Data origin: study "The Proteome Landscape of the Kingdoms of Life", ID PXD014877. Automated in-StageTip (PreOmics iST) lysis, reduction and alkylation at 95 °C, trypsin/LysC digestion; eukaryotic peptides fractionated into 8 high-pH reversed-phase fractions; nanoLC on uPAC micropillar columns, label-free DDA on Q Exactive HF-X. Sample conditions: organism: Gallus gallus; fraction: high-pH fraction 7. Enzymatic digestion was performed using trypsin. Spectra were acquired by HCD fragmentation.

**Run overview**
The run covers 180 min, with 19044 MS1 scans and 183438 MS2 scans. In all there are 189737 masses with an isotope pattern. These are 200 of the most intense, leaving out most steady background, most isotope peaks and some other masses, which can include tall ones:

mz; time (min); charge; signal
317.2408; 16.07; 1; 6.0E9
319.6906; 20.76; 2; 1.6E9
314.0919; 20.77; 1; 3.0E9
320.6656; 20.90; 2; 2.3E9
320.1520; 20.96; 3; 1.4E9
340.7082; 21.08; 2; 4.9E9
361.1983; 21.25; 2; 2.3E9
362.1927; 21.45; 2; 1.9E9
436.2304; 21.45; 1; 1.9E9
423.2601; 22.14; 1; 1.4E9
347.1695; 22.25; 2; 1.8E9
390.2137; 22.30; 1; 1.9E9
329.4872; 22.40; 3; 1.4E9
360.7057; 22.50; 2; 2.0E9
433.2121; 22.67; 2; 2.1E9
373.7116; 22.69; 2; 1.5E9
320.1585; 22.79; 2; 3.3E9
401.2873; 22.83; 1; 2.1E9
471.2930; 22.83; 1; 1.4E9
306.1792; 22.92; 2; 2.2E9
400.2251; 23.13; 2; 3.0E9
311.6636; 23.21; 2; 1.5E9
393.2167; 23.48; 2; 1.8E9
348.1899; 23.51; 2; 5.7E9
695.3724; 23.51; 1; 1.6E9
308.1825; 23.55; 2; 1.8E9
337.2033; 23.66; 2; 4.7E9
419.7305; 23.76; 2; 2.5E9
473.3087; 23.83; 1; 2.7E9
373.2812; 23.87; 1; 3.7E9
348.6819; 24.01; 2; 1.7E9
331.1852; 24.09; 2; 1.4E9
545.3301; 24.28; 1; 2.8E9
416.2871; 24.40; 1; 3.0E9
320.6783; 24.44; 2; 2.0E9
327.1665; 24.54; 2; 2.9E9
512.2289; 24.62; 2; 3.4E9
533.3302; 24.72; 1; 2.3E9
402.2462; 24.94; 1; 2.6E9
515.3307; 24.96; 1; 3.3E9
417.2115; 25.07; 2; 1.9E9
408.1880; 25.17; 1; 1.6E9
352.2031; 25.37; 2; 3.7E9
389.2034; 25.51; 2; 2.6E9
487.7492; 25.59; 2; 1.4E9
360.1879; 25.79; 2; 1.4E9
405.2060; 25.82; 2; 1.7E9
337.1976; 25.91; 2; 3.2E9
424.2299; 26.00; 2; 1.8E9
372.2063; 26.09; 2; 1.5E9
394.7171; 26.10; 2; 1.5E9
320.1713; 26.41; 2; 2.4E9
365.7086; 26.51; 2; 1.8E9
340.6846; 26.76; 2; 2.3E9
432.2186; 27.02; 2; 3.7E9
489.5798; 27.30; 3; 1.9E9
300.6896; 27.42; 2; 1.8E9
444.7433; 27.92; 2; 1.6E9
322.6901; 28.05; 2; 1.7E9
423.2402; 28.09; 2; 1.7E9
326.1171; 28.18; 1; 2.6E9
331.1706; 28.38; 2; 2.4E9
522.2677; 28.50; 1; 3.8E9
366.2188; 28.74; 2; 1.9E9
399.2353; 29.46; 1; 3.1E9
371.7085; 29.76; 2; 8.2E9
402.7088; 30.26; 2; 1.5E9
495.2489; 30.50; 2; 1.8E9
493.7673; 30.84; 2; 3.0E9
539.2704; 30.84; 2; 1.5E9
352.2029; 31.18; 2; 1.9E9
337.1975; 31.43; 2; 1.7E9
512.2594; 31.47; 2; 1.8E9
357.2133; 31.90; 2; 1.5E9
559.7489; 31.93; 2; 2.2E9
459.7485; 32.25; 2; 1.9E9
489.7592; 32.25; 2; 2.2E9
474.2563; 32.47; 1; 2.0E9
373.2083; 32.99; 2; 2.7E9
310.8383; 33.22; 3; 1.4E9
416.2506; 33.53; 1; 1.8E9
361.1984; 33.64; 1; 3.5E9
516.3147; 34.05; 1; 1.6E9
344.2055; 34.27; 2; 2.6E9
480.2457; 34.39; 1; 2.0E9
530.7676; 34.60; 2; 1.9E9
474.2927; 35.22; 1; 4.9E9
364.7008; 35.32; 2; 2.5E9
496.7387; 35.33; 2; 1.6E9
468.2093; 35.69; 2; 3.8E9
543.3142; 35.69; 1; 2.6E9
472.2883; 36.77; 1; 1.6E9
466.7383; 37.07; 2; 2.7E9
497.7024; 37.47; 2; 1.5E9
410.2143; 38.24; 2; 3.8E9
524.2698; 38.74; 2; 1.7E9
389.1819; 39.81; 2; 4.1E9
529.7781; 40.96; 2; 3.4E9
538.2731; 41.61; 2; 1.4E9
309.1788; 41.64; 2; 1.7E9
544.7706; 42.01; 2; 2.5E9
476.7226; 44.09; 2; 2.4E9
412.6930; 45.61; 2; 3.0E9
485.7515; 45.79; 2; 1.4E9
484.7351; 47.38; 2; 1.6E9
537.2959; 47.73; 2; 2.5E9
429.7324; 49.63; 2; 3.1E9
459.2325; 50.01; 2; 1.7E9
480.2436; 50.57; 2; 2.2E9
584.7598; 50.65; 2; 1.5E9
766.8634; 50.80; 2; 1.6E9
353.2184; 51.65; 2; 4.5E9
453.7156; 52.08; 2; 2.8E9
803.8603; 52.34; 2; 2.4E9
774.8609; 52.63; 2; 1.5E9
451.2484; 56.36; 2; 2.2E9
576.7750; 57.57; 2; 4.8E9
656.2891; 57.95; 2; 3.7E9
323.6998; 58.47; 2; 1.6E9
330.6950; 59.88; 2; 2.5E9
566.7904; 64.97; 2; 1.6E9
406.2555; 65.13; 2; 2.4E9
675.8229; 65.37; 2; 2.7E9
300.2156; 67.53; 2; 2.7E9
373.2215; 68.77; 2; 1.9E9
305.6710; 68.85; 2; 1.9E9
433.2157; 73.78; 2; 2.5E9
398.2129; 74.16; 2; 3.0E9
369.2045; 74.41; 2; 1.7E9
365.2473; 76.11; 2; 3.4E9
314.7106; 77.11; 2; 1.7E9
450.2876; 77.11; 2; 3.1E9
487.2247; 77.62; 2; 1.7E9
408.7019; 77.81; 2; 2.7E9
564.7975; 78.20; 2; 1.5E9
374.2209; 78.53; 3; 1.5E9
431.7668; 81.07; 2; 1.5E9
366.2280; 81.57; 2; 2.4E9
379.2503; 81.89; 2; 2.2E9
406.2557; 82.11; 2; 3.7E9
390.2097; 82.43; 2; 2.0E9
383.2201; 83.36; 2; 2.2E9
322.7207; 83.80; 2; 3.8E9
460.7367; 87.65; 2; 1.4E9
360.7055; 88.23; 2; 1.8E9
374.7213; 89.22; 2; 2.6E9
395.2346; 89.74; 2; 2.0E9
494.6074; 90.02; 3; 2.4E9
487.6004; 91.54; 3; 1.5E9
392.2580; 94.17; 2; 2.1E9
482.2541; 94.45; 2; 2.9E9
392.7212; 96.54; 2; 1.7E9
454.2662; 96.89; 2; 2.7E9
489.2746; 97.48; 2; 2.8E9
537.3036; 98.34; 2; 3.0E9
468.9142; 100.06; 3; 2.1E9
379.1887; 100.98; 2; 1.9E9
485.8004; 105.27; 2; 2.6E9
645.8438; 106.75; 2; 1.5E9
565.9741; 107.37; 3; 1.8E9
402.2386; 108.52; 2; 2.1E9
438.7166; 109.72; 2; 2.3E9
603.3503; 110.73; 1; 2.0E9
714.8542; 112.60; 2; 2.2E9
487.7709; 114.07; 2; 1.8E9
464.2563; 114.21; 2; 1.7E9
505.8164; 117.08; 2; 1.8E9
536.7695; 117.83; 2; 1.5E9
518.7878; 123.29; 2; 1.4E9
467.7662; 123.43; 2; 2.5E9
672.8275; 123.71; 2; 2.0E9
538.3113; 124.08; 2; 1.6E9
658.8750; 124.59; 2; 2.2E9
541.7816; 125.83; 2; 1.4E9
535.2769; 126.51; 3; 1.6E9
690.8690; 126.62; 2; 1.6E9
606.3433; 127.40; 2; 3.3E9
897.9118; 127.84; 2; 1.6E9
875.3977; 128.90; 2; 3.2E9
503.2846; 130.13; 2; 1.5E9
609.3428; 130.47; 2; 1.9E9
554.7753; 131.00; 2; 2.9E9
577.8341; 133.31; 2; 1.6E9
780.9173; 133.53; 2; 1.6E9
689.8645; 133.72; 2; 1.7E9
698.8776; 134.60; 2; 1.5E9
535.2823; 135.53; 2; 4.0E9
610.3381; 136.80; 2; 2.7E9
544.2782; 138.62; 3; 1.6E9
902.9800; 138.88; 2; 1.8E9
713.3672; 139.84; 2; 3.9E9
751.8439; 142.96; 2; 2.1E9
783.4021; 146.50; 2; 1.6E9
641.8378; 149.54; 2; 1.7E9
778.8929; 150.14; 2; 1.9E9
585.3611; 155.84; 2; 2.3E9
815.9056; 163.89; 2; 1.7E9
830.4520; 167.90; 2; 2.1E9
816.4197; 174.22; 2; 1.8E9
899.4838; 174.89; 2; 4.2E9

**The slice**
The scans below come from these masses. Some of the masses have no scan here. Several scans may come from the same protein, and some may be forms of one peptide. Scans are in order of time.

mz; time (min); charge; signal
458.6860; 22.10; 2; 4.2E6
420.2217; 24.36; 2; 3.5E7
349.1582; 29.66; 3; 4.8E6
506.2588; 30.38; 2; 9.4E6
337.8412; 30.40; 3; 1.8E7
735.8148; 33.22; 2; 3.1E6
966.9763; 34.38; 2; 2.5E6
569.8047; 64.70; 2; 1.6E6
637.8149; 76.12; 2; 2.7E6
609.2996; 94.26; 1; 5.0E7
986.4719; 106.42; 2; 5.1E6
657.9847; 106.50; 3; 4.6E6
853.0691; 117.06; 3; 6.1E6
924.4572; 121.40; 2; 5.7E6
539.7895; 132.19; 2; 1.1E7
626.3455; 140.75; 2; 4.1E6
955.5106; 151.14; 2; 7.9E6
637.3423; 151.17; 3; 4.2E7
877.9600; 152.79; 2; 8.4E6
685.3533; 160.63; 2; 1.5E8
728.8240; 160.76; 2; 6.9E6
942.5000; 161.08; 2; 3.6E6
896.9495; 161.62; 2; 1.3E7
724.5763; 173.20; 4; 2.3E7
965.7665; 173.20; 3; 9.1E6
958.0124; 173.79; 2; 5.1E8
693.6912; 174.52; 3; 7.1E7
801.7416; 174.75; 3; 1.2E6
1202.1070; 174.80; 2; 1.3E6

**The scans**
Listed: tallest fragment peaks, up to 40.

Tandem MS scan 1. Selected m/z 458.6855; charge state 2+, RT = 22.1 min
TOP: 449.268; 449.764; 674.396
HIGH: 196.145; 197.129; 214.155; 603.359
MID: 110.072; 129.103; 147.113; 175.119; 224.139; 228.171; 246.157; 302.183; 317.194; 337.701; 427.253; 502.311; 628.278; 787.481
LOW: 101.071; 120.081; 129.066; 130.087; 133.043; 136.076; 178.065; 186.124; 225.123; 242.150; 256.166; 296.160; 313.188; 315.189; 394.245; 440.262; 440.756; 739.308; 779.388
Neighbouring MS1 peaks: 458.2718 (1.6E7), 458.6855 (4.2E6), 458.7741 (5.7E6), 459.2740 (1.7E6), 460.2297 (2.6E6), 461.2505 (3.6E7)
Leading candidate: C(cam)QTC(cam)GYK
Probability correct: 0.90
Source protein: RAF proto-oncogene serine/threonine-protein kinase (RAF1, P05625) (or a close relative)
Matched peaks:
- y1 +K, 147.113
- y5, 628.278
- y1-H2O, 129.103
- y1-NH3, 130.087
- y6-NH3, 739.308
- a1, 133.043
- imm Q, 101.071
- imm Y, 136.076

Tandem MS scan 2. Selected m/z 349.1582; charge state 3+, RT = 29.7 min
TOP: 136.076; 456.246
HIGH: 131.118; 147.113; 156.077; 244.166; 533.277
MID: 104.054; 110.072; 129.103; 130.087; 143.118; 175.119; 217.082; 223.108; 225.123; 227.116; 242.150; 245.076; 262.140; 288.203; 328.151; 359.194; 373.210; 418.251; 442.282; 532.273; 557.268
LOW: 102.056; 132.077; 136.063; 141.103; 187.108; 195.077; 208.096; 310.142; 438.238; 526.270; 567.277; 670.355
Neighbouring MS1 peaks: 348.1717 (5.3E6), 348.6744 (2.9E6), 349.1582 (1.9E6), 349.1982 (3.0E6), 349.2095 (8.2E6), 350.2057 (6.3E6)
Leading candidate: TQEC(cam)ADPPK
Probability correct: 0.45
Not ruled out: MDEISDHAK (confidence 0.20)
Source protein: TL antigen (H2-T3, Q62321, Mus musculus), if the peptide is right
Matched peaks for the leading candidate:
- y1 +K, 147.113
- y2 +P, 244.166
- y4 +DP, 456.246
- y1-H2O, 129.103
- y1-NH3, 130.087
- y4-H2O, 438.238
- int DPP, 310.142
- imm E, 102.056

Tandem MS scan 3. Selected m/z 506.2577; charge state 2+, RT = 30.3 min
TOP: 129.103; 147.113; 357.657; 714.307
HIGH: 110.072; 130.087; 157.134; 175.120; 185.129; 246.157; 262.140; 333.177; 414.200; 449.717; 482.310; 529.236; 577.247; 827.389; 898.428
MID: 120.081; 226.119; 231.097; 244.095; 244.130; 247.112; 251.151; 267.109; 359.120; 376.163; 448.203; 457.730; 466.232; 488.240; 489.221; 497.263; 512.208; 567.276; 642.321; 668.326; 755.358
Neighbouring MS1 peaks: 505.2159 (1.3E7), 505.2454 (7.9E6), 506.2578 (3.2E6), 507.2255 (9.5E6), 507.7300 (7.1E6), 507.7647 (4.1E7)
Leading candidate: IAIHEN(deam)GEK
Probability correct: 0.99
Source protein: CD48 molecule (CD48, A0A8V1AH64)
Matched peaks:
- y1 +K, 147.113
- y3 +GE, 333.177
- y4 +N(deam), 448.203
- y5 +E, 577.247
- y6 +H, 714.307
- y6++, 357.657
- y7 +I, 827.389
- y7++, 414.200
- y8 +A, 898.428
- y8++, 449.717
- b2 +IA, 185.129
- y1-H2O, 129.103
- y1-NH3, 130.087
- a2, 157.134
- int IH, 251.151
- int HE, 267.109
- imm H, 110.072

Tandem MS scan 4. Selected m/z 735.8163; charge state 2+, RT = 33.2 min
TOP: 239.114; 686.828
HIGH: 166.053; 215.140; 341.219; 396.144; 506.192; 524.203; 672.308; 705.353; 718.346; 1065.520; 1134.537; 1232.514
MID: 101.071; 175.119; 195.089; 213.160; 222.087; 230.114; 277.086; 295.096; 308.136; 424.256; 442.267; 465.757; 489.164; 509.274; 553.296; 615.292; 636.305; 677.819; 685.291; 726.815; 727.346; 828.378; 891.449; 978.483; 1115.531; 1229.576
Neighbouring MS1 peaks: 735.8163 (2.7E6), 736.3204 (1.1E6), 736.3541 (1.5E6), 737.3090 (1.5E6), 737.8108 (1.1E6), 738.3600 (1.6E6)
Leading candidate: THS(ph)SSSVGSGESIR
Probability correct: 0.98
Source protein: NDRG family member 3 (LOC107057310, A0A1D5PBY7)
Matched peaks:
- y1 +R, 175.119
- y7, 705.353
- y9 +SV, 891.449
- y10 +S, 978.483
- y11 +S, 1065.520
- y12 +S(ph), 1232.514
- y13++ +H, 685.291
- b2 +TH, 239.114
- y12-H3PO4, 1134.537
- y13-H3PO4++, 636.305
- b3-H3PO4, 308.136
- prec-H3PO4++, 686.828
- prec-H2O++, 726.815

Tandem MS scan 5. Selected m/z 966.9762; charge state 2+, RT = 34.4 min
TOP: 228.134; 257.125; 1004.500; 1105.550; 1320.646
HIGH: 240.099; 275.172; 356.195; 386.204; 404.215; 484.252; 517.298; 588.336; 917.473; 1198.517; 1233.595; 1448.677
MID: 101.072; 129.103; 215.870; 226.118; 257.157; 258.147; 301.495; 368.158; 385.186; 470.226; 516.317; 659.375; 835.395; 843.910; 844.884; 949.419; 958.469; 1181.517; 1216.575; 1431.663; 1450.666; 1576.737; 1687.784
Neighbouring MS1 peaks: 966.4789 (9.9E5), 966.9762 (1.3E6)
Leading candidate: VQQQQSQTSGNSAALEQK at M+1
Probability correct: 0.99
Source protein: Myocardin related transcription factor B (MKL2, A0A8V0ZEV2)
Matched peaks:
- y2 +QK, 275.172
- y3 +E, 404.215
- y4 +L, 517.298
- y5 +A, 588.336
- y6 +A, 659.375
- y9 +GNS, 917.473
- y10 +S, 1004.500
- y11 +T, 1105.550
- y12 +Q, 1233.595
- y13 +S, 1320.646
- b2 +VQ, 228.134
- b3 +Q, 356.195
- b4 +Q, 484.252
- y1-H2O, 129.103
- y2-NH3, 258.147
- y3-H2O, 386.204
- y12-NH3, 1216.575
- y14-NH3, 1431.663
- y16-NH3, 1687.784
- y16-H2O++, 843.910
- int QQ, 257.125
- int QQQ, 385.186
- imm Q, 101.072

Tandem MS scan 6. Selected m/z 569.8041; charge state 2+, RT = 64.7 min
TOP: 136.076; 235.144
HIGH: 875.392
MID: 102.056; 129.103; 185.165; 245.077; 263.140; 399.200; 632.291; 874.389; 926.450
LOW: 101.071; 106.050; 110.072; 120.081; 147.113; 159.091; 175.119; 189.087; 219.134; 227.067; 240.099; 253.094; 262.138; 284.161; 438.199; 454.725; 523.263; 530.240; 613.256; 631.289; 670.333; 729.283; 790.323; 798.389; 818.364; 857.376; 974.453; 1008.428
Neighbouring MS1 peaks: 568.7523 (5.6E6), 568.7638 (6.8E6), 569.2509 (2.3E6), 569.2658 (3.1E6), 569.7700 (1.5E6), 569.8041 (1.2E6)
Leading candidate: IVQQFGYQR
Probability correct: 0.85
Source protein: RAF proto-oncogene serine/threonine-protein kinase (RAF1, P05625)
Matched peaks:
- y1 +R, 175.119
- y4 +GYQ, 523.263
- y4++, 262.138
- y5 +F, 670.333
- y6 +Q, 798.389
- y7 +Q, 926.450
- a2, 185.165
- imm Q, 101.071
- imm F, 120.081
- imm Y, 136.076

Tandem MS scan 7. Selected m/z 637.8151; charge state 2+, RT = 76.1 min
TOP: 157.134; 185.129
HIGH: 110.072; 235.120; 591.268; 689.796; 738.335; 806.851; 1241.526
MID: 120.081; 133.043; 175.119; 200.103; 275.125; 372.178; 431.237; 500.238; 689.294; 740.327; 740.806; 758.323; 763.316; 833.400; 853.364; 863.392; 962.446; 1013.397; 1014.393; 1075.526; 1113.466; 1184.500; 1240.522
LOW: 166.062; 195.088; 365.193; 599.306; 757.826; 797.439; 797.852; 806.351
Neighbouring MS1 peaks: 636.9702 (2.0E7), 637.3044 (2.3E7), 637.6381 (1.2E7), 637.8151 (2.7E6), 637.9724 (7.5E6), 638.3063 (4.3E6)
Leading candidate: AQLESEIEEAR
Probability correct: 0.45
Not ruled out: AQLEEAEESIR (confidence 0.45)
Source protein: Kinesin-like protein KIF14 (KIF14, A0A8V0YLM5), if the peptide is right
Matched peaks for the leading candidate:
- y1 +R, 175.119
- y7, 833.400
- y8 +E, 962.446
- y9 +L, 1075.526
- b2 +AQ, 200.103

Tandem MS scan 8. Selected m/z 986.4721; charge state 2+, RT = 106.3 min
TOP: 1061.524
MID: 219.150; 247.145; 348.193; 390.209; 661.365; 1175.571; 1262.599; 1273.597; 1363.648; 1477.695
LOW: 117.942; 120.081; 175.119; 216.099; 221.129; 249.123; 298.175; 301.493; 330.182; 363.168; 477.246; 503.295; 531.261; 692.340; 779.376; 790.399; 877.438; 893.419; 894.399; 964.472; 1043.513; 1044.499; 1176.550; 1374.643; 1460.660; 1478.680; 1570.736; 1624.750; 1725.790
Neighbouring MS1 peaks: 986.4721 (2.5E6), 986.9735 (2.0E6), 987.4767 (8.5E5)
Leading candidate: VFTFNTSNPSSEGTLSQR
Probability correct: 0.99
Source protein: RAF proto-oncogene serine/threonine-protein kinase (RAF1, P05625)
Matched peaks:
- y1 +R, 175.119
- y3 +SQ, 390.209
- y4 +L, 503.295
- y6 +GT, 661.365
- y7 +E, 790.399
- y8 +S, 877.438
- y9 +S, 964.472
- y10 +P, 1061.524
- y10++, 531.261
- y11 +N, 1175.571
- y12 +S, 1262.599
- y13 +T, 1363.648
- y14 +N, 1477.695
- y15 +F, 1624.750
- y16 +T, 1725.790
- b2 +VF, 247.145
- b3 +T, 348.193
- y10-H2O, 1043.513
- y10-NH3, 1044.499
- y14-NH3, 1460.660
- b3-H2O, 330.182
- b4-H2O, 477.246
- b6-H2O, 692.340
- b7-H2O, 779.376
- b8-H2O, 893.419
- b8-NH3, 894.399
- a2, 219.150
- int NT, 216.099
- int FT-CO, 221.129
- int FT, 249.123
- int TFN, 363.168
- imm F, 120.081

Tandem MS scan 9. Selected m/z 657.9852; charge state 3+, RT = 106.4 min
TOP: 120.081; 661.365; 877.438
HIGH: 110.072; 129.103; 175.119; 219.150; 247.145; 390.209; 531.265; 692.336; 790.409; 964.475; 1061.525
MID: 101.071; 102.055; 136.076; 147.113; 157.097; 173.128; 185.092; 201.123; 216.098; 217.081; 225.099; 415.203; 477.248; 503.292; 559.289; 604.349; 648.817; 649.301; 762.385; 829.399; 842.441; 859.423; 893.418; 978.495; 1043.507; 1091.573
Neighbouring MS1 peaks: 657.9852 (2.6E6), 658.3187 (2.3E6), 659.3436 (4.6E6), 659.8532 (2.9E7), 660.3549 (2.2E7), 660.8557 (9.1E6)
The same neutral mass as scan 8, in a different charge state and at about the same time. Shared peaks include scan 8's y3, y4, y6, y7, y8, y9, y10 and y10++.
Leading candidate: VFTFNTSNPSSEGTLSQR
Probability correct: 0.99
Source protein: RAF proto-oncogene serine/threonine-protein kinase (RAF1, P05625)
Matched peaks:
- y1 +R, 175.119
- y3 +SQ, 390.209
- y4 +L, 503.292
- y5 +T, 604.349
- y6 +G, 661.365
- y7 +E, 790.409
- y8 +S, 877.438
- y9 +S, 964.475
- y10 +P, 1061.525
- y10++, 531.265
- b2 +VF, 247.145
- y8-H2O, 859.423
- y10-H2O, 1043.507
- b4-H2O, 477.248
- b6-H2O, 692.336
- b8-H2O, 893.418
- a2, 219.150
- int PS-CO, 157.097
- int LS-CO, 173.128
- int PS, 185.092
- int LS, 201.123
- int NT, 216.098
- int SE, 217.081
- imm Q, 101.071
- imm E, 102.055
- imm F, 120.081

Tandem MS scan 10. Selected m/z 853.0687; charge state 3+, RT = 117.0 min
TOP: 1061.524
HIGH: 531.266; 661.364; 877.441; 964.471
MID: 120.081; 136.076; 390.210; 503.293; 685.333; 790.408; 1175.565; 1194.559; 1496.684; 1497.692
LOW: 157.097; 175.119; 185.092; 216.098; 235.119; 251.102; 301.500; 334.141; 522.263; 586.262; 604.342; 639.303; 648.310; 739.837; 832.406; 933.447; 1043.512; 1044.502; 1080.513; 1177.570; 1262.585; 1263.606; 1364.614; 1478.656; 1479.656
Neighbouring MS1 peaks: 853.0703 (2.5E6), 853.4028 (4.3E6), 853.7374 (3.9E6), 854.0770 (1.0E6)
Relative to scan 9, the neutral mass is about 585.25 Da heavier. Recurring here: scan 9's y4, y5, y6, y7, y8, y9, y10 and y10++. Moved by the same mass: that scan's b2 to 832.406 (b7 here).
Leading candidate: YSTPHVFTFNTSNPSSEGTLSQR
Probability correct: 0.99
Source protein: RAF proto-oncogene serine/threonine-protein kinase (RAF1, P05625)
Matched peaks:
- y1 +R, 175.119
- y3 +SQ, 390.210
- y4 +L, 503.293
- y5 +T, 604.342
- y6 +G, 661.364
- y7 +E, 790.408
- y8 +S, 877.441
- y9 +S, 964.471
- y10 +P, 1061.524
- y10++, 531.266
- y11 +N, 1175.565
- b2 +YS, 251.102
- b5 +TPH, 586.262
- b6 +V, 685.333
- b7 +F, 832.406
- b8 +T, 933.447
- b9 +F, 1080.513
- b10 +N, 1194.559
- b11++ +T, 648.310
- b13 +SN, 1496.684
- y10-H2O, 1043.512
- y10-NH3, 1044.502
- y10-H2O++, 522.263
- b3-H2O, 334.141
- b11-H2O++, 639.303
- b13-NH3, 1479.656
- b13-H2O++, 739.837
- int PS-CO, 157.097
- int PS, 185.092
- int NT, 216.098
- int PH, 235.119
- imm F, 120.081
- imm Y, 136.076
- b13 isotope, 1497.692

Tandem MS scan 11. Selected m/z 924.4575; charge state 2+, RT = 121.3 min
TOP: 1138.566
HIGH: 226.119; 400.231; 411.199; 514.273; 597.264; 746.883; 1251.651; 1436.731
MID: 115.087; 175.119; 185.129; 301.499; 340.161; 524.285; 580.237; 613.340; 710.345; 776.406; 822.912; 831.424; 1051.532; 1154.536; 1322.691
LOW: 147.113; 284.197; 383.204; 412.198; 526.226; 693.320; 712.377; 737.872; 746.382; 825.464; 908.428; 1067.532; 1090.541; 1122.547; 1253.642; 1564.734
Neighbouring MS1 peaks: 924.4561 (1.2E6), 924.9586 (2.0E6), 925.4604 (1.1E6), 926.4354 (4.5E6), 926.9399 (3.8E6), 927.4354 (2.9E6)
Leading candidate: ADPQNAISQFYVNPQR
Probability correct: 0.99
Source protein: Myocardin related transcription factor B (MKL2, A0A8V0ZEV2)
Matched peaks:
- y1 +R, 175.119
- y3 +PQ, 400.231
- y4 +N, 514.273
- y5 +V, 613.340
- y6 +Y, 776.406
- y8 +QF, 1051.532
- y9 +S, 1138.566
- y10 +I, 1251.651
- y11 +A, 1322.691
- y12 +N, 1436.731
- y14++ +PQ, 831.424
- b5, 526.226
- b6 +A, 597.264
- b7 +I, 710.345
- y3-NH3, 383.204
- y14-NH3++, 822.912
- b6-NH3, 580.237
- b7-NH3, 693.320
- int AI, 185.129
- int PQ, 226.119
- int PQN, 340.161
- int PQNA, 411.199
- int PQNAI, 524.285

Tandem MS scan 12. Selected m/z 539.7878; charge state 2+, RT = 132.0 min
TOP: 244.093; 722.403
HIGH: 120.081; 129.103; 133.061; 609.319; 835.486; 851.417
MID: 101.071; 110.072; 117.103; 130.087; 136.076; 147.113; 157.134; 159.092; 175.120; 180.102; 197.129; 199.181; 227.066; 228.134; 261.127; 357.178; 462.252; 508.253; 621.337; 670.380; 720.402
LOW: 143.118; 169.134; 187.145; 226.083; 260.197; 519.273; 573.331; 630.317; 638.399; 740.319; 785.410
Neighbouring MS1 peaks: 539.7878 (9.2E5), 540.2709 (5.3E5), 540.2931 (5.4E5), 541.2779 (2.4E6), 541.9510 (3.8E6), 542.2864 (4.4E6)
Leading candidate: DQIIFMVGR
Probability correct: 0.90
Source protein: RAF proto-oncogene serine/threonine-protein kinase (RAF1, P05625) (or a close relative)
Matched peaks:
- y1 +R, 175.120
- y4 +MVG, 462.252
- y5 +F, 609.319
- y6 +I, 722.403
- y7 +I, 835.486
- b2 +DQ, 244.093
- b3 +I, 357.178
- b2-H2O, 226.083
- b2-NH3, 227.066
- imm Q, 101.071
- imm F, 120.081

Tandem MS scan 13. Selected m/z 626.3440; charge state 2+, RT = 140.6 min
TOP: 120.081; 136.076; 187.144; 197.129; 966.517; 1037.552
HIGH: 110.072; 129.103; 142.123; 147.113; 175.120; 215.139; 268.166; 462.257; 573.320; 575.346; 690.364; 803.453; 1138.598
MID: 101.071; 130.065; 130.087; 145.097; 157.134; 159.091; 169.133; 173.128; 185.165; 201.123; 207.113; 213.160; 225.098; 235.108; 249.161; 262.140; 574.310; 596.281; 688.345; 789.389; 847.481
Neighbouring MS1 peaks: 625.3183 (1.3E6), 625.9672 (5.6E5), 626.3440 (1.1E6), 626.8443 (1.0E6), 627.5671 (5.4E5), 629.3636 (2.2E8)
Leading candidate: LTAYLDLSLDK
Probability correct: 0.99
Source protein: Integral membrane protein 2B (ITM2B, O42204)
Matched peaks:
- y1 +K, 147.113
- y2 +D, 262.140
- y4 +SL, 462.257
- y5 +L, 575.346
- y6 +D, 690.364
- y7 +L, 803.453
- y8 +Y, 966.517
- y9 +A, 1037.552
- y10 +T, 1138.598
- b2 +LT, 215.139
- y1-H2O, 129.103
- y1-NH3, 130.087
- b2-H2O, 197.129
- b3-H2O, 268.166
- a2, 187.144
- int LS-CO, 173.128
- int LS, 201.123
- int AY-CO, 207.113
- int AY, 235.108
- imm Y, 136.076

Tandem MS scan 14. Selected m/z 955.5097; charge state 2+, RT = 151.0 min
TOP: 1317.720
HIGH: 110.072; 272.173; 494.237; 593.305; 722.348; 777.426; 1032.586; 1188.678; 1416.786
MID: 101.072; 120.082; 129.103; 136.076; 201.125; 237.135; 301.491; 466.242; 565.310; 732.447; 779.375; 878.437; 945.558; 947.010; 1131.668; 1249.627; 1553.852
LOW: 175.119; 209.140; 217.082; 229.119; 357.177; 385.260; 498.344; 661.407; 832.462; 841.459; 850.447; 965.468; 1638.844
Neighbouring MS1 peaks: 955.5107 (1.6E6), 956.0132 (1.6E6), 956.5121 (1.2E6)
Leading candidate: DLQHVEGVSGGVAYLIPR
Probability correct: 0.99
Source protein: CD48 molecule (CD48, A0A8V1AH64)
Matched peaks:
- y1 +R, 175.119
- y2 +P, 272.173
- y3 +I, 385.260
- y4 +L, 498.344
- y5 +Y, 661.407
- y6 +A, 732.447
- y9 +GGV, 945.558
- y10 +S, 1032.586
- y11 +V, 1131.668
- y12 +G, 1188.678
- y13 +E, 1317.720
- y14 +V, 1416.786
- y15 +H, 1553.852
- y15++, 777.426
- y16++ +Q, 841.459
- b2 +DL, 229.119
- b3 +Q, 357.177
- b4 +H, 494.237
- b5 +V, 593.305
- b6 +E, 722.348
- b7 +G, 779.375
- b8 +V, 878.437
- b9 +S, 965.468
- b13, 1249.627
- b16 +YLI, 1638.844
- y16-H2O++, 832.462
- a2, 201.125
- a4, 466.242
- a5, 565.310
- a8, 850.447
- prec-NH3++, 947.010
- int HV-CO, 209.140
- int HV, 237.135
- imm Q, 101.072
- imm H, 110.072
- imm Y, 136.076

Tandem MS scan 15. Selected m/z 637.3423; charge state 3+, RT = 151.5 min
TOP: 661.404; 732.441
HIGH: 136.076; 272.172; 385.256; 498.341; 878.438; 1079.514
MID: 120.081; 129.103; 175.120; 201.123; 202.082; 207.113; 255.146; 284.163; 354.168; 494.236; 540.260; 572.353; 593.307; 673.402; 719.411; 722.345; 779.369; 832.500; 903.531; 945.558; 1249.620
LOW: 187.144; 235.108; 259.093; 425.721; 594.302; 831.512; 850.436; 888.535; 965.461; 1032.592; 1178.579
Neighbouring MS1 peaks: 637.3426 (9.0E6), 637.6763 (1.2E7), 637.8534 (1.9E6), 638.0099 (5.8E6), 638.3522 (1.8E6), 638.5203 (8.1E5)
Same neutral mass as scan 14, at another charge and at about the same time. The peaks in common include that scan's y1, y2, y3, y4, y5, y6, y9 and y10.
Leading candidate: DLQHVEGVSGGVAYLIPR
Probability correct: 0.99
Source protein: CD48 molecule (CD48, A0A8V1AH64)
Matched peaks:
- y1 +R, 175.120
- y2 +P, 272.172
- y3 +I, 385.256
- y4 +L, 498.341
- y5 +Y, 661.404
- y6 +A, 732.441
- y7 +V, 831.512
- y8 +G, 888.535
- y9 +G, 945.558
- y10 +S, 1032.592
- b4, 494.236
- b5 +V, 593.307
- b6 +E, 722.345
- b7 +G, 779.369
- b8 +V, 878.438
- b9 +S, 965.461
- b11 +GG, 1079.514
- b11++, 540.260
- b12 +V, 1178.579
- b13 +A, 1249.620
- y2-NH3, 255.146
- a2, 201.123
- int SGG, 202.082
- int AY-CO, 207.113
- int AY, 235.108
- imm Y, 136.076

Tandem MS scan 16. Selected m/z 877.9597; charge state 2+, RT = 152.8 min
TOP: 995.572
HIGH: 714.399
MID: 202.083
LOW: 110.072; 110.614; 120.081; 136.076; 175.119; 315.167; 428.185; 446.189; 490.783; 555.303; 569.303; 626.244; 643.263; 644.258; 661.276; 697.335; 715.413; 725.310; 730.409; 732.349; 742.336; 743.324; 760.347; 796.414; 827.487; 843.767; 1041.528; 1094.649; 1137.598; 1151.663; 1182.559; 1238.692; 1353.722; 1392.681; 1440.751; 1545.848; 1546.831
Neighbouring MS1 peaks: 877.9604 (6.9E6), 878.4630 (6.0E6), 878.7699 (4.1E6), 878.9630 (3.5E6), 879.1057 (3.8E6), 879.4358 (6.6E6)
Leading candidate: SNISDSGVPALPPLTMR
Probability correct: 0.99
Source protein: RAF proto-oncogene serine/threonine-protein kinase (RAF1, P05625)
Matched peaks:
- y1 +R, 175.119
- y6, 714.399
- y7 +L, 827.487
- y9 +PA, 995.572
- y10 +V, 1094.649
- y11 +G, 1151.663
- y12 +S, 1238.692
- y13 +D, 1353.722
- y14 +S, 1440.751
- b2 +SN, 202.083
- b3 +I, 315.167
- b7, 661.276
- b8 +V, 760.347
- b11 +PAL, 1041.528
- b7-NH3, 644.258
- b8-H2O, 742.336
- b8-NH3, 743.324
- a8, 732.349

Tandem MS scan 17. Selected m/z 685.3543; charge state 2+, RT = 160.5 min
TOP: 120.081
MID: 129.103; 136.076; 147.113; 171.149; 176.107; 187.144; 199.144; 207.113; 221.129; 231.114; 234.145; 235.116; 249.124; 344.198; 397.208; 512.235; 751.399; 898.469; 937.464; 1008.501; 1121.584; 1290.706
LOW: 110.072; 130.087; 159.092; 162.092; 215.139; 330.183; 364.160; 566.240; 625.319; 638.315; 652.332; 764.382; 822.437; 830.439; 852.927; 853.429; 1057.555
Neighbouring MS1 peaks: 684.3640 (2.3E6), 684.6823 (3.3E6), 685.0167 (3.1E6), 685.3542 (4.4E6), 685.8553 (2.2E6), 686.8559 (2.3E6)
Leading candidate: GEIPDLNDILDR
Probability correct: 0.25
Not ruled out: LSDGVFNKNTFK (confidence 0.20)
Source protein: Glycogen [starch] synthase, liver (GYS2, P54840, Homo sapiens), if the peptide is right
Matched peaks for the leading candidate:
- b4, 397.208
- b5 +D, 512.235
- b6 +L, 625.319

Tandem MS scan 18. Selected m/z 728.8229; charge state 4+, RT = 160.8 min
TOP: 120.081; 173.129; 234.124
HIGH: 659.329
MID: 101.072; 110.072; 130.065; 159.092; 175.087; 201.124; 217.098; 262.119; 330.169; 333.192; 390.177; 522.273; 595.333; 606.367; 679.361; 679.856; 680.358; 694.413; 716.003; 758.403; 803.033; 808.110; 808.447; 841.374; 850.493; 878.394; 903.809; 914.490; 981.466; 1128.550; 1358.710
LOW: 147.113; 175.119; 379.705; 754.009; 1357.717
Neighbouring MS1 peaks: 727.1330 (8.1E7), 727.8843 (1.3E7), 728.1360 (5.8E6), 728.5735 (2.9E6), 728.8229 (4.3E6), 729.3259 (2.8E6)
Leading candidate: NFQDFDC(cam)QEHDIETAFGVVHVTM(ox)R at M+1
Probability correct: 0.75
Not ruled out: NFQDFDC(cam)Q(deam)EHDIETAFGVVHVTM(ox)R (confidence 0.10)
Source protein: NDRG family member 3 (LOC107057310, A0A1D5PBY7)
Matched peaks for the leading candidate:
- y1 +R, 175.119
- y4 +VTM(ox), 522.273
- y5 +H, 659.329
- y5++, 330.169
- y6 +V, 758.403
- y6++, 379.705
- y8 +GV, 914.490
- y19+++, 754.009
- y20+++ +F, 803.033
- y21+++ +D, 841.374
- b2 +NF, 262.119
- b3 +Q, 390.177
- y5-CH4SO, 595.333
- y8-CH4SO, 850.493
- a2, 234.124
- int VT-CO, 173.129
- int VT, 201.124
- imm Q, 101.072
- imm H, 110.072
- imm F, 120.081

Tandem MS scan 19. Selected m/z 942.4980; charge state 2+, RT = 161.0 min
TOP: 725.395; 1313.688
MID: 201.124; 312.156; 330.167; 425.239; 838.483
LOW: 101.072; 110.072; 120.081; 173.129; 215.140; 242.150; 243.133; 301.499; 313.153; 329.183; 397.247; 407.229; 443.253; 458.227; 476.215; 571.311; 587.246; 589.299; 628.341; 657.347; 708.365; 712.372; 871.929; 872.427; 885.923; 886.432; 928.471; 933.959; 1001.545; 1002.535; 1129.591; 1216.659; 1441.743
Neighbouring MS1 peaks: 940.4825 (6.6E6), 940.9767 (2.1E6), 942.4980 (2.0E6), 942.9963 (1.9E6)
Leading candidate: ELSLQPSQYLPPLNER
Probability correct: 0.99
Source protein: Myocardin related transcription factor B (MKL2, A0A8V0ZEV2)
Matched peaks:
- y5, 628.341
- y6 +P, 725.395
- y7 +L, 838.483
- y8 +Y, 1001.545
- y9 +Q, 1129.591
- y11 +PS, 1313.688
- y11++, 657.347
- y12 +Q, 1441.743
- b2 +EL, 243.133
- b3 +S, 330.167
- b4 +L, 443.253
- b5 +Q, 571.311
- y6-NH3, 708.365
- y12-H2O++, 712.372
- b3-H2O, 312.156
- b4-H2O, 425.239
- a2, 215.140
- int LS-CO, 173.129
- int LS, 201.124
- int LQ, 242.150
- int QPS, 313.153
- int SLQ, 329.183
- int PSQY, 476.215
- int PSQYL, 589.299
- imm Q, 101.072

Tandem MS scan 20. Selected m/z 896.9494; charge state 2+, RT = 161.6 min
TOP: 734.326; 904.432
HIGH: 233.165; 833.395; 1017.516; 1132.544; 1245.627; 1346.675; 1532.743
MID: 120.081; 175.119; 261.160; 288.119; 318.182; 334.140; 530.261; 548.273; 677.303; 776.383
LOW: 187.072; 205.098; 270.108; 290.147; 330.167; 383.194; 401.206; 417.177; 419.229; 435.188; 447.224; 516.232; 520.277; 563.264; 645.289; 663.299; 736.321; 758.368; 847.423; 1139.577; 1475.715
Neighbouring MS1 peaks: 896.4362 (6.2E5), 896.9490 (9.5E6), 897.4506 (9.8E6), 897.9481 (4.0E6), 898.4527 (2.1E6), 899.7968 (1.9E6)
Leading candidate: IFGETIDIAVGNC(cam)LDR
Probability correct: 0.99
Source protein: Probable tRNA N6-adenosine threonylcarbamoyltransferase (Tcs3, Q9VV41, Drosophila melanogaster) (or a close relative)
Matched peaks:
- y1 +R, 175.119
- y2 +D, 290.147
- y4 +C(cam)L, 563.264
- y5 +N, 677.303
- y6 +G, 734.326
- y7 +V, 833.395
- y8 +A, 904.432
- y9 +I, 1017.516
- y10 +D, 1132.544
- y11 +I, 1245.627
- y12 +T, 1346.675
- y13 +E, 1475.715
- y14 +G, 1532.743
- b2 +IF, 261.160
- b3 +G, 318.182
- b4 +E, 447.224
- b5 +T, 548.273
- b7 +ID, 776.383
- b5-H2O, 530.261
- b7-H2O, 758.368
- a2, 233.165
- a4, 419.229
- a5, 520.277
- int GE, 187.072
- int FG, 205.098
- int GET-H2O, 270.108
- int GET, 288.119
- int TID, 330.167
- int FGE, 334.140
- int GETI, 401.206
- int FGET, 435.188
- imm F, 120.081

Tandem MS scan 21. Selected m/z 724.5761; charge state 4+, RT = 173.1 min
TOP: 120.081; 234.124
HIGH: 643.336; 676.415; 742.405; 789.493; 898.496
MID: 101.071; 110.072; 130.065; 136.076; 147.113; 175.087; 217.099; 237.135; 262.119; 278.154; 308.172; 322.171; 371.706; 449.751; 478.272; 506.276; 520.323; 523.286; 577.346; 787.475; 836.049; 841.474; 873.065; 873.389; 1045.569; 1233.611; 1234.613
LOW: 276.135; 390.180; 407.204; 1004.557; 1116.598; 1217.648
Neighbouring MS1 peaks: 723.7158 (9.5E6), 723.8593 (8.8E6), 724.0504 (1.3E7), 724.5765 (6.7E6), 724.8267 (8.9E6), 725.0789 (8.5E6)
Leading candidate: NFQDFDC(cam)QEHDIETAFGVVHVTMR
Probability correct: 0.90
Source protein: NDRG family member 3 (LOC107057310, A0A1D5PBY7)
Matched peaks:
- y3 +TMR, 407.204
- y4 +V, 506.276
- y5 +H, 643.336
- y5++, 322.171
- y6 +V, 742.405
- y6++, 371.706
- y7 +V, 841.474
- y8 +G, 898.496
- y8++, 449.751
- y9 +F, 1045.569
- y9++, 523.286
- y10 +A, 1116.598
- y11 +T, 1217.648
- y21+++, 836.049
- b2 +NF, 262.119
- b3 +Q, 390.180
- a2, 234.124
- int VH, 237.135
- int FQ, 276.135
- imm Q, 101.071
- imm H, 110.072
- imm F, 120.081

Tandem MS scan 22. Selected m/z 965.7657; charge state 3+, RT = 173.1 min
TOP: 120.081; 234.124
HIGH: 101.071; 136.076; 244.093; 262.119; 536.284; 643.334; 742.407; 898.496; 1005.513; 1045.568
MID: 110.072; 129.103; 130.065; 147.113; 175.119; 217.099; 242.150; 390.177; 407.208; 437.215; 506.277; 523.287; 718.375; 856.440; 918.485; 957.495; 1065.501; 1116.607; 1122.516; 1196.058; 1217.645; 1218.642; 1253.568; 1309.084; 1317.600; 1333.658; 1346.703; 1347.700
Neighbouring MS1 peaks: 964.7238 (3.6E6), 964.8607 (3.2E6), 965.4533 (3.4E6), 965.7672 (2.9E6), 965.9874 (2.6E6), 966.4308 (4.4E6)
The same neutral mass as scan 21, at another charge and at about the same time. Shared peaks include scan 21's y4, y5, y6, y8, y9, y9++, y10 and y11.
Leading candidate: NFQDFDC(cam)QEHDIETAFGVVHVTMR
Probability correct: 0.99
Source protein: NDRG family member 3 (LOC107057310, A0A1D5PBY7)
Matched peaks:
- y1 +R, 175.119
- y3 +TM, 407.208
- y4 +V, 506.277
- y5 +H, 643.334
- y6 +V, 742.407
- y8 +GV, 898.496
- y9 +F, 1045.568
- y9++, 523.287
- y10 +A, 1116.607
- y11 +T, 1217.645
- y12 +E, 1346.703
- y15++ +HDI, 856.440
- y19++, 1122.516
- y20++ +F, 1196.058
- y21++ +D, 1253.568
- y22++ +Q, 1317.600
- b2 +NF, 262.119
- b3 +Q, 390.177
- y22-NH3++, 1309.084
- a2, 234.124
- int QD, 244.093
- imm Q, 101.071
- imm H, 110.072
- imm F, 120.081
- y11 isotope, 1218.642
- y12 isotope, 1347.700

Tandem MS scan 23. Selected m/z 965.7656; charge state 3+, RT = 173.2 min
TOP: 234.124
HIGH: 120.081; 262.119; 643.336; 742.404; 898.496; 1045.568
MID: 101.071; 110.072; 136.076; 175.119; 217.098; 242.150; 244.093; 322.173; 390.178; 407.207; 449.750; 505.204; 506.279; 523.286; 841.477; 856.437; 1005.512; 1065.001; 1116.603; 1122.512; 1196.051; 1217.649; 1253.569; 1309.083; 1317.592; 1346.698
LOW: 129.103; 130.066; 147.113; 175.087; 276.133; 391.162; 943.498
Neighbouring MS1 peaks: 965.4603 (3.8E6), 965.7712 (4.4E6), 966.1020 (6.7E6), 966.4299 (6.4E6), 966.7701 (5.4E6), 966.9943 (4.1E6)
Same precursor as scan 22 and at about the same time. The peaks in common include that scan's y10, y11, y12, y15++, y19++, y20++, y21++ and y22++.
Leading candidate: NFQDFDC(cam)QEHDIETAFGVVHVTMR
Probability correct: 0.99
Source protein: NDRG family member 3 (LOC107057310, A0A1D5PBY7)
Matched peaks:
- y1 +R, 175.119
- y3 +TM, 407.207
- y4 +V, 506.279
- y5 +H, 643.336
- y5++, 322.173
- y6 +V, 742.404
- y7 +V, 841.477
- y8 +G, 898.496
- y8++, 449.750
- y9 +F, 1045.568
- y9++, 523.286
- y10 +A, 1116.603
- y11 +T, 1217.649
- y12 +E, 1346.698
- y15++ +HDI, 856.437
- y18++ +C(cam)QE, 1065.001
- y19++ +D, 1122.512
- y20++ +F, 1196.051
- y21++ +D, 1253.569
- y22++ +Q, 1317.592
- b2 +NF, 262.119
- b3 +Q, 390.178
- b4 +D, 505.204
- y22-NH3++, 1309.083
- a2, 234.124
- int QD, 244.093
- int FQ, 276.133
- int FQD, 391.162
- imm Q, 101.071
- imm H, 110.072
- imm F, 120.081

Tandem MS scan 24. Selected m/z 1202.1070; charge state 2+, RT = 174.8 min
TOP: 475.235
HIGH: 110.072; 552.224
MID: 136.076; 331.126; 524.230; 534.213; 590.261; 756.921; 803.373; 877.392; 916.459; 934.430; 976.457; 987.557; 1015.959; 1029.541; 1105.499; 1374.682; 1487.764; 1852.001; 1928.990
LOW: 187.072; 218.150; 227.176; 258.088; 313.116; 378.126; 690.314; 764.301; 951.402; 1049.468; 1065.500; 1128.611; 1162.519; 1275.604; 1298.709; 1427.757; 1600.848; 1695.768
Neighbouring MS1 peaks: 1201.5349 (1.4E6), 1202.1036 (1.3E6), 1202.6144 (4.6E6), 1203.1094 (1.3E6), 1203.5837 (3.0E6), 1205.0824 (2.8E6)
Leading candidate: C(pyrocam)ALSHPDLVEGLVLINVDPC(cam)AK
Probability correct: 0.70
Source protein: NDRG family member 3 (LOC107057310, A0A1D5PBY7), if the peptide is right
Matched peaks:
- y2 +AK, 218.150
- y4 +PC(cam), 475.235
- y5 +D, 590.261
- y7 +NV, 803.373
- y8 +I, 916.459
- y9 +L, 1029.541
- y10 +V, 1128.611
- y12 +GL, 1298.709
- y13 +E, 1427.757
- y17, 1852.001
- b5, 552.224
- b7 +PD, 764.301
- b8 +L, 877.392
- b9 +V, 976.457
- b10 +E, 1105.499
- b11 +G, 1162.519
- b12 +L, 1275.604
- b13 +V, 1374.682
- b14 +L, 1487.764
- b15 +I, 1600.848
- b18 +NVD, 1928.990
- b5-H2O, 534.213
- a5, 524.230
- int EG, 187.072
- int LI, 227.176
- imm H, 110.072

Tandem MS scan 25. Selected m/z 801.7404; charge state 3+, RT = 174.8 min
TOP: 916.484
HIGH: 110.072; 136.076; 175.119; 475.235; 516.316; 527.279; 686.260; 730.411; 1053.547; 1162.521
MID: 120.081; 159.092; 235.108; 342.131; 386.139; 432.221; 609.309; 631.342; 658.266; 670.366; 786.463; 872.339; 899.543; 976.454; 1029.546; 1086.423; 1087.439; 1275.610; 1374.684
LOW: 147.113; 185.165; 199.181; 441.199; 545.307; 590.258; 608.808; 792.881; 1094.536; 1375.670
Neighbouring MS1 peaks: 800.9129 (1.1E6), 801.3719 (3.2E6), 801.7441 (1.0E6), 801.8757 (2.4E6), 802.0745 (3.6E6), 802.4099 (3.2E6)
Leading candidate: C(pyrocam)ALSHPDLVEGLVLINVDPC(cam)AK
Probability correct: 0.35
Source protein: NDRG family member 3 (LOC107057310, A0A1D5PBY7), if the peptide is right
Matched peaks:
- y1 +K, 147.113
- y4 +PC(cam)A, 475.235
- y5 +D, 590.258
- y9, 1029.546
- b9, 976.454
- b11 +EG, 1162.521
- b12 +L, 1275.610
- b13 +V, 1374.684
- imm H, 110.072

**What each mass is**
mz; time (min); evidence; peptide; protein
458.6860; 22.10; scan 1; C(cam)QTC(cam)GYK; RAF1 (or a close relative)
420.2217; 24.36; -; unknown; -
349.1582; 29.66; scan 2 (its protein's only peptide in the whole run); TQEC(cam)ADPPK (only a guess); H2-T3, if the peptide is right (rests on one peptide)
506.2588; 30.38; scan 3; IAIHEN(deam)GEK; CD48
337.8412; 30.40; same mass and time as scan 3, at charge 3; IAIHEN(deam)GEK; CD48
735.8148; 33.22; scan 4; THS(ph)SSSVGSGESIR; NDRG family member 3 (A0A1D5PBY7)
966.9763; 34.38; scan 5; VQQQQSQTSGNSAALEQK at M+1; MKL2
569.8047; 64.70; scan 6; IVQQFGYQR; RAF1
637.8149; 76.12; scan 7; AQLESEIEEAR (only a guess); KIF14, if the peptide is right
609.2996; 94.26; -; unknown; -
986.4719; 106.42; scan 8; VFTFNTSNPSSEGTLSQR; RAF1
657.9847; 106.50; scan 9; VFTFNTSNPSSEGTLSQR; RAF1
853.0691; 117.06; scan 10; YSTPHVFTFNTSNPSSEGTLSQR; RAF1
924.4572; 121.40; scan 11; ADPQNAISQFYVNPQR; MKL2
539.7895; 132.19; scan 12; DQIIFMVGR; RAF1 (or a close relative)
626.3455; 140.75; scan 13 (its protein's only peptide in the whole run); LTAYLDLSLDK; ITM2B (rests on one peptide)
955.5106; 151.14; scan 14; DLQHVEGVSGGVAYLIPR; CD48
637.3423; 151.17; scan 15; DLQHVEGVSGGVAYLIPR; CD48
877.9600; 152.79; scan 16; SNISDSGVPALPPLTMR; RAF1
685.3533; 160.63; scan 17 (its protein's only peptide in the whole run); GEIPDLNDILDR (only a guess); GYS2, if the peptide is right (rests on one peptide)
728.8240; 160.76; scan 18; NFQDFDC(cam)QEHDIETAFGVVHVTM(ox)R at M+1 (uncertain); NDRG family member 3 (A0A1D5PBY7)
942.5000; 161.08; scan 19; ELSLQPSQYLPPLNER; MKL2
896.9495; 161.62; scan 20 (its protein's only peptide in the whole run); IFGETIDIAVGNC(cam)LDR; Tcs3 (or a close relative) (rests on one peptide)
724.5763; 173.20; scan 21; NFQDFDC(cam)QEHDIETAFGVVHVTMR; NDRG family member 3 (A0A1D5PBY7)
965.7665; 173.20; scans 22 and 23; NFQDFDC(cam)QEHDIETAFGVVHVTMR; NDRG family member 3 (A0A1D5PBY7)
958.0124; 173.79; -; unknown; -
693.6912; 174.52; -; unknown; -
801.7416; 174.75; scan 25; C(pyrocam)ALSHPDLVEGLVLINVDPC(cam)AK (only a guess); NDRG family member 3 (A0A1D5PBY7), if the peptide is right
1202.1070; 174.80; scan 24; C(pyrocam)ALSHPDLVEGLVLINVDPC(cam)AK (uncertain); NDRG family member 3 (A0A1D5PBY7), if the peptide is right

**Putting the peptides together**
- Scans 1, 6, 8, 9, 10, 12 and 16: 6 peptides of RAF proto-oncogene serine/threonine-protein kinase (RAF1, P05625). These scans cover residues 32-40, 165-171, 199-215, 232-254 and 555-563 of its 647 residues. 2 of the peptides could also come from a close relative.
- Scans 3, 14 and 15: 2 peptides of CD48 molecule (CD48, A0A8V1AH64). These scans cover residues 80-97 and 115-123 of its 292 residues.
- Scans 4, 18, 21, 22 and 23: 2 peptides of NDRG family member 3 (LOC107057310, A0A1D5PBY7). These scans cover residues 24-47 and 342-355 of its 387 residues. Scans 24 and 25 may belong here too.
- Scans 5, 11 and 19: 3 peptides of Myocardin related transcription factor B (MKL2, A0A8V0ZEV2). These scans cover residues 34-49, 618-635 and 692-707 of its 1104 residues.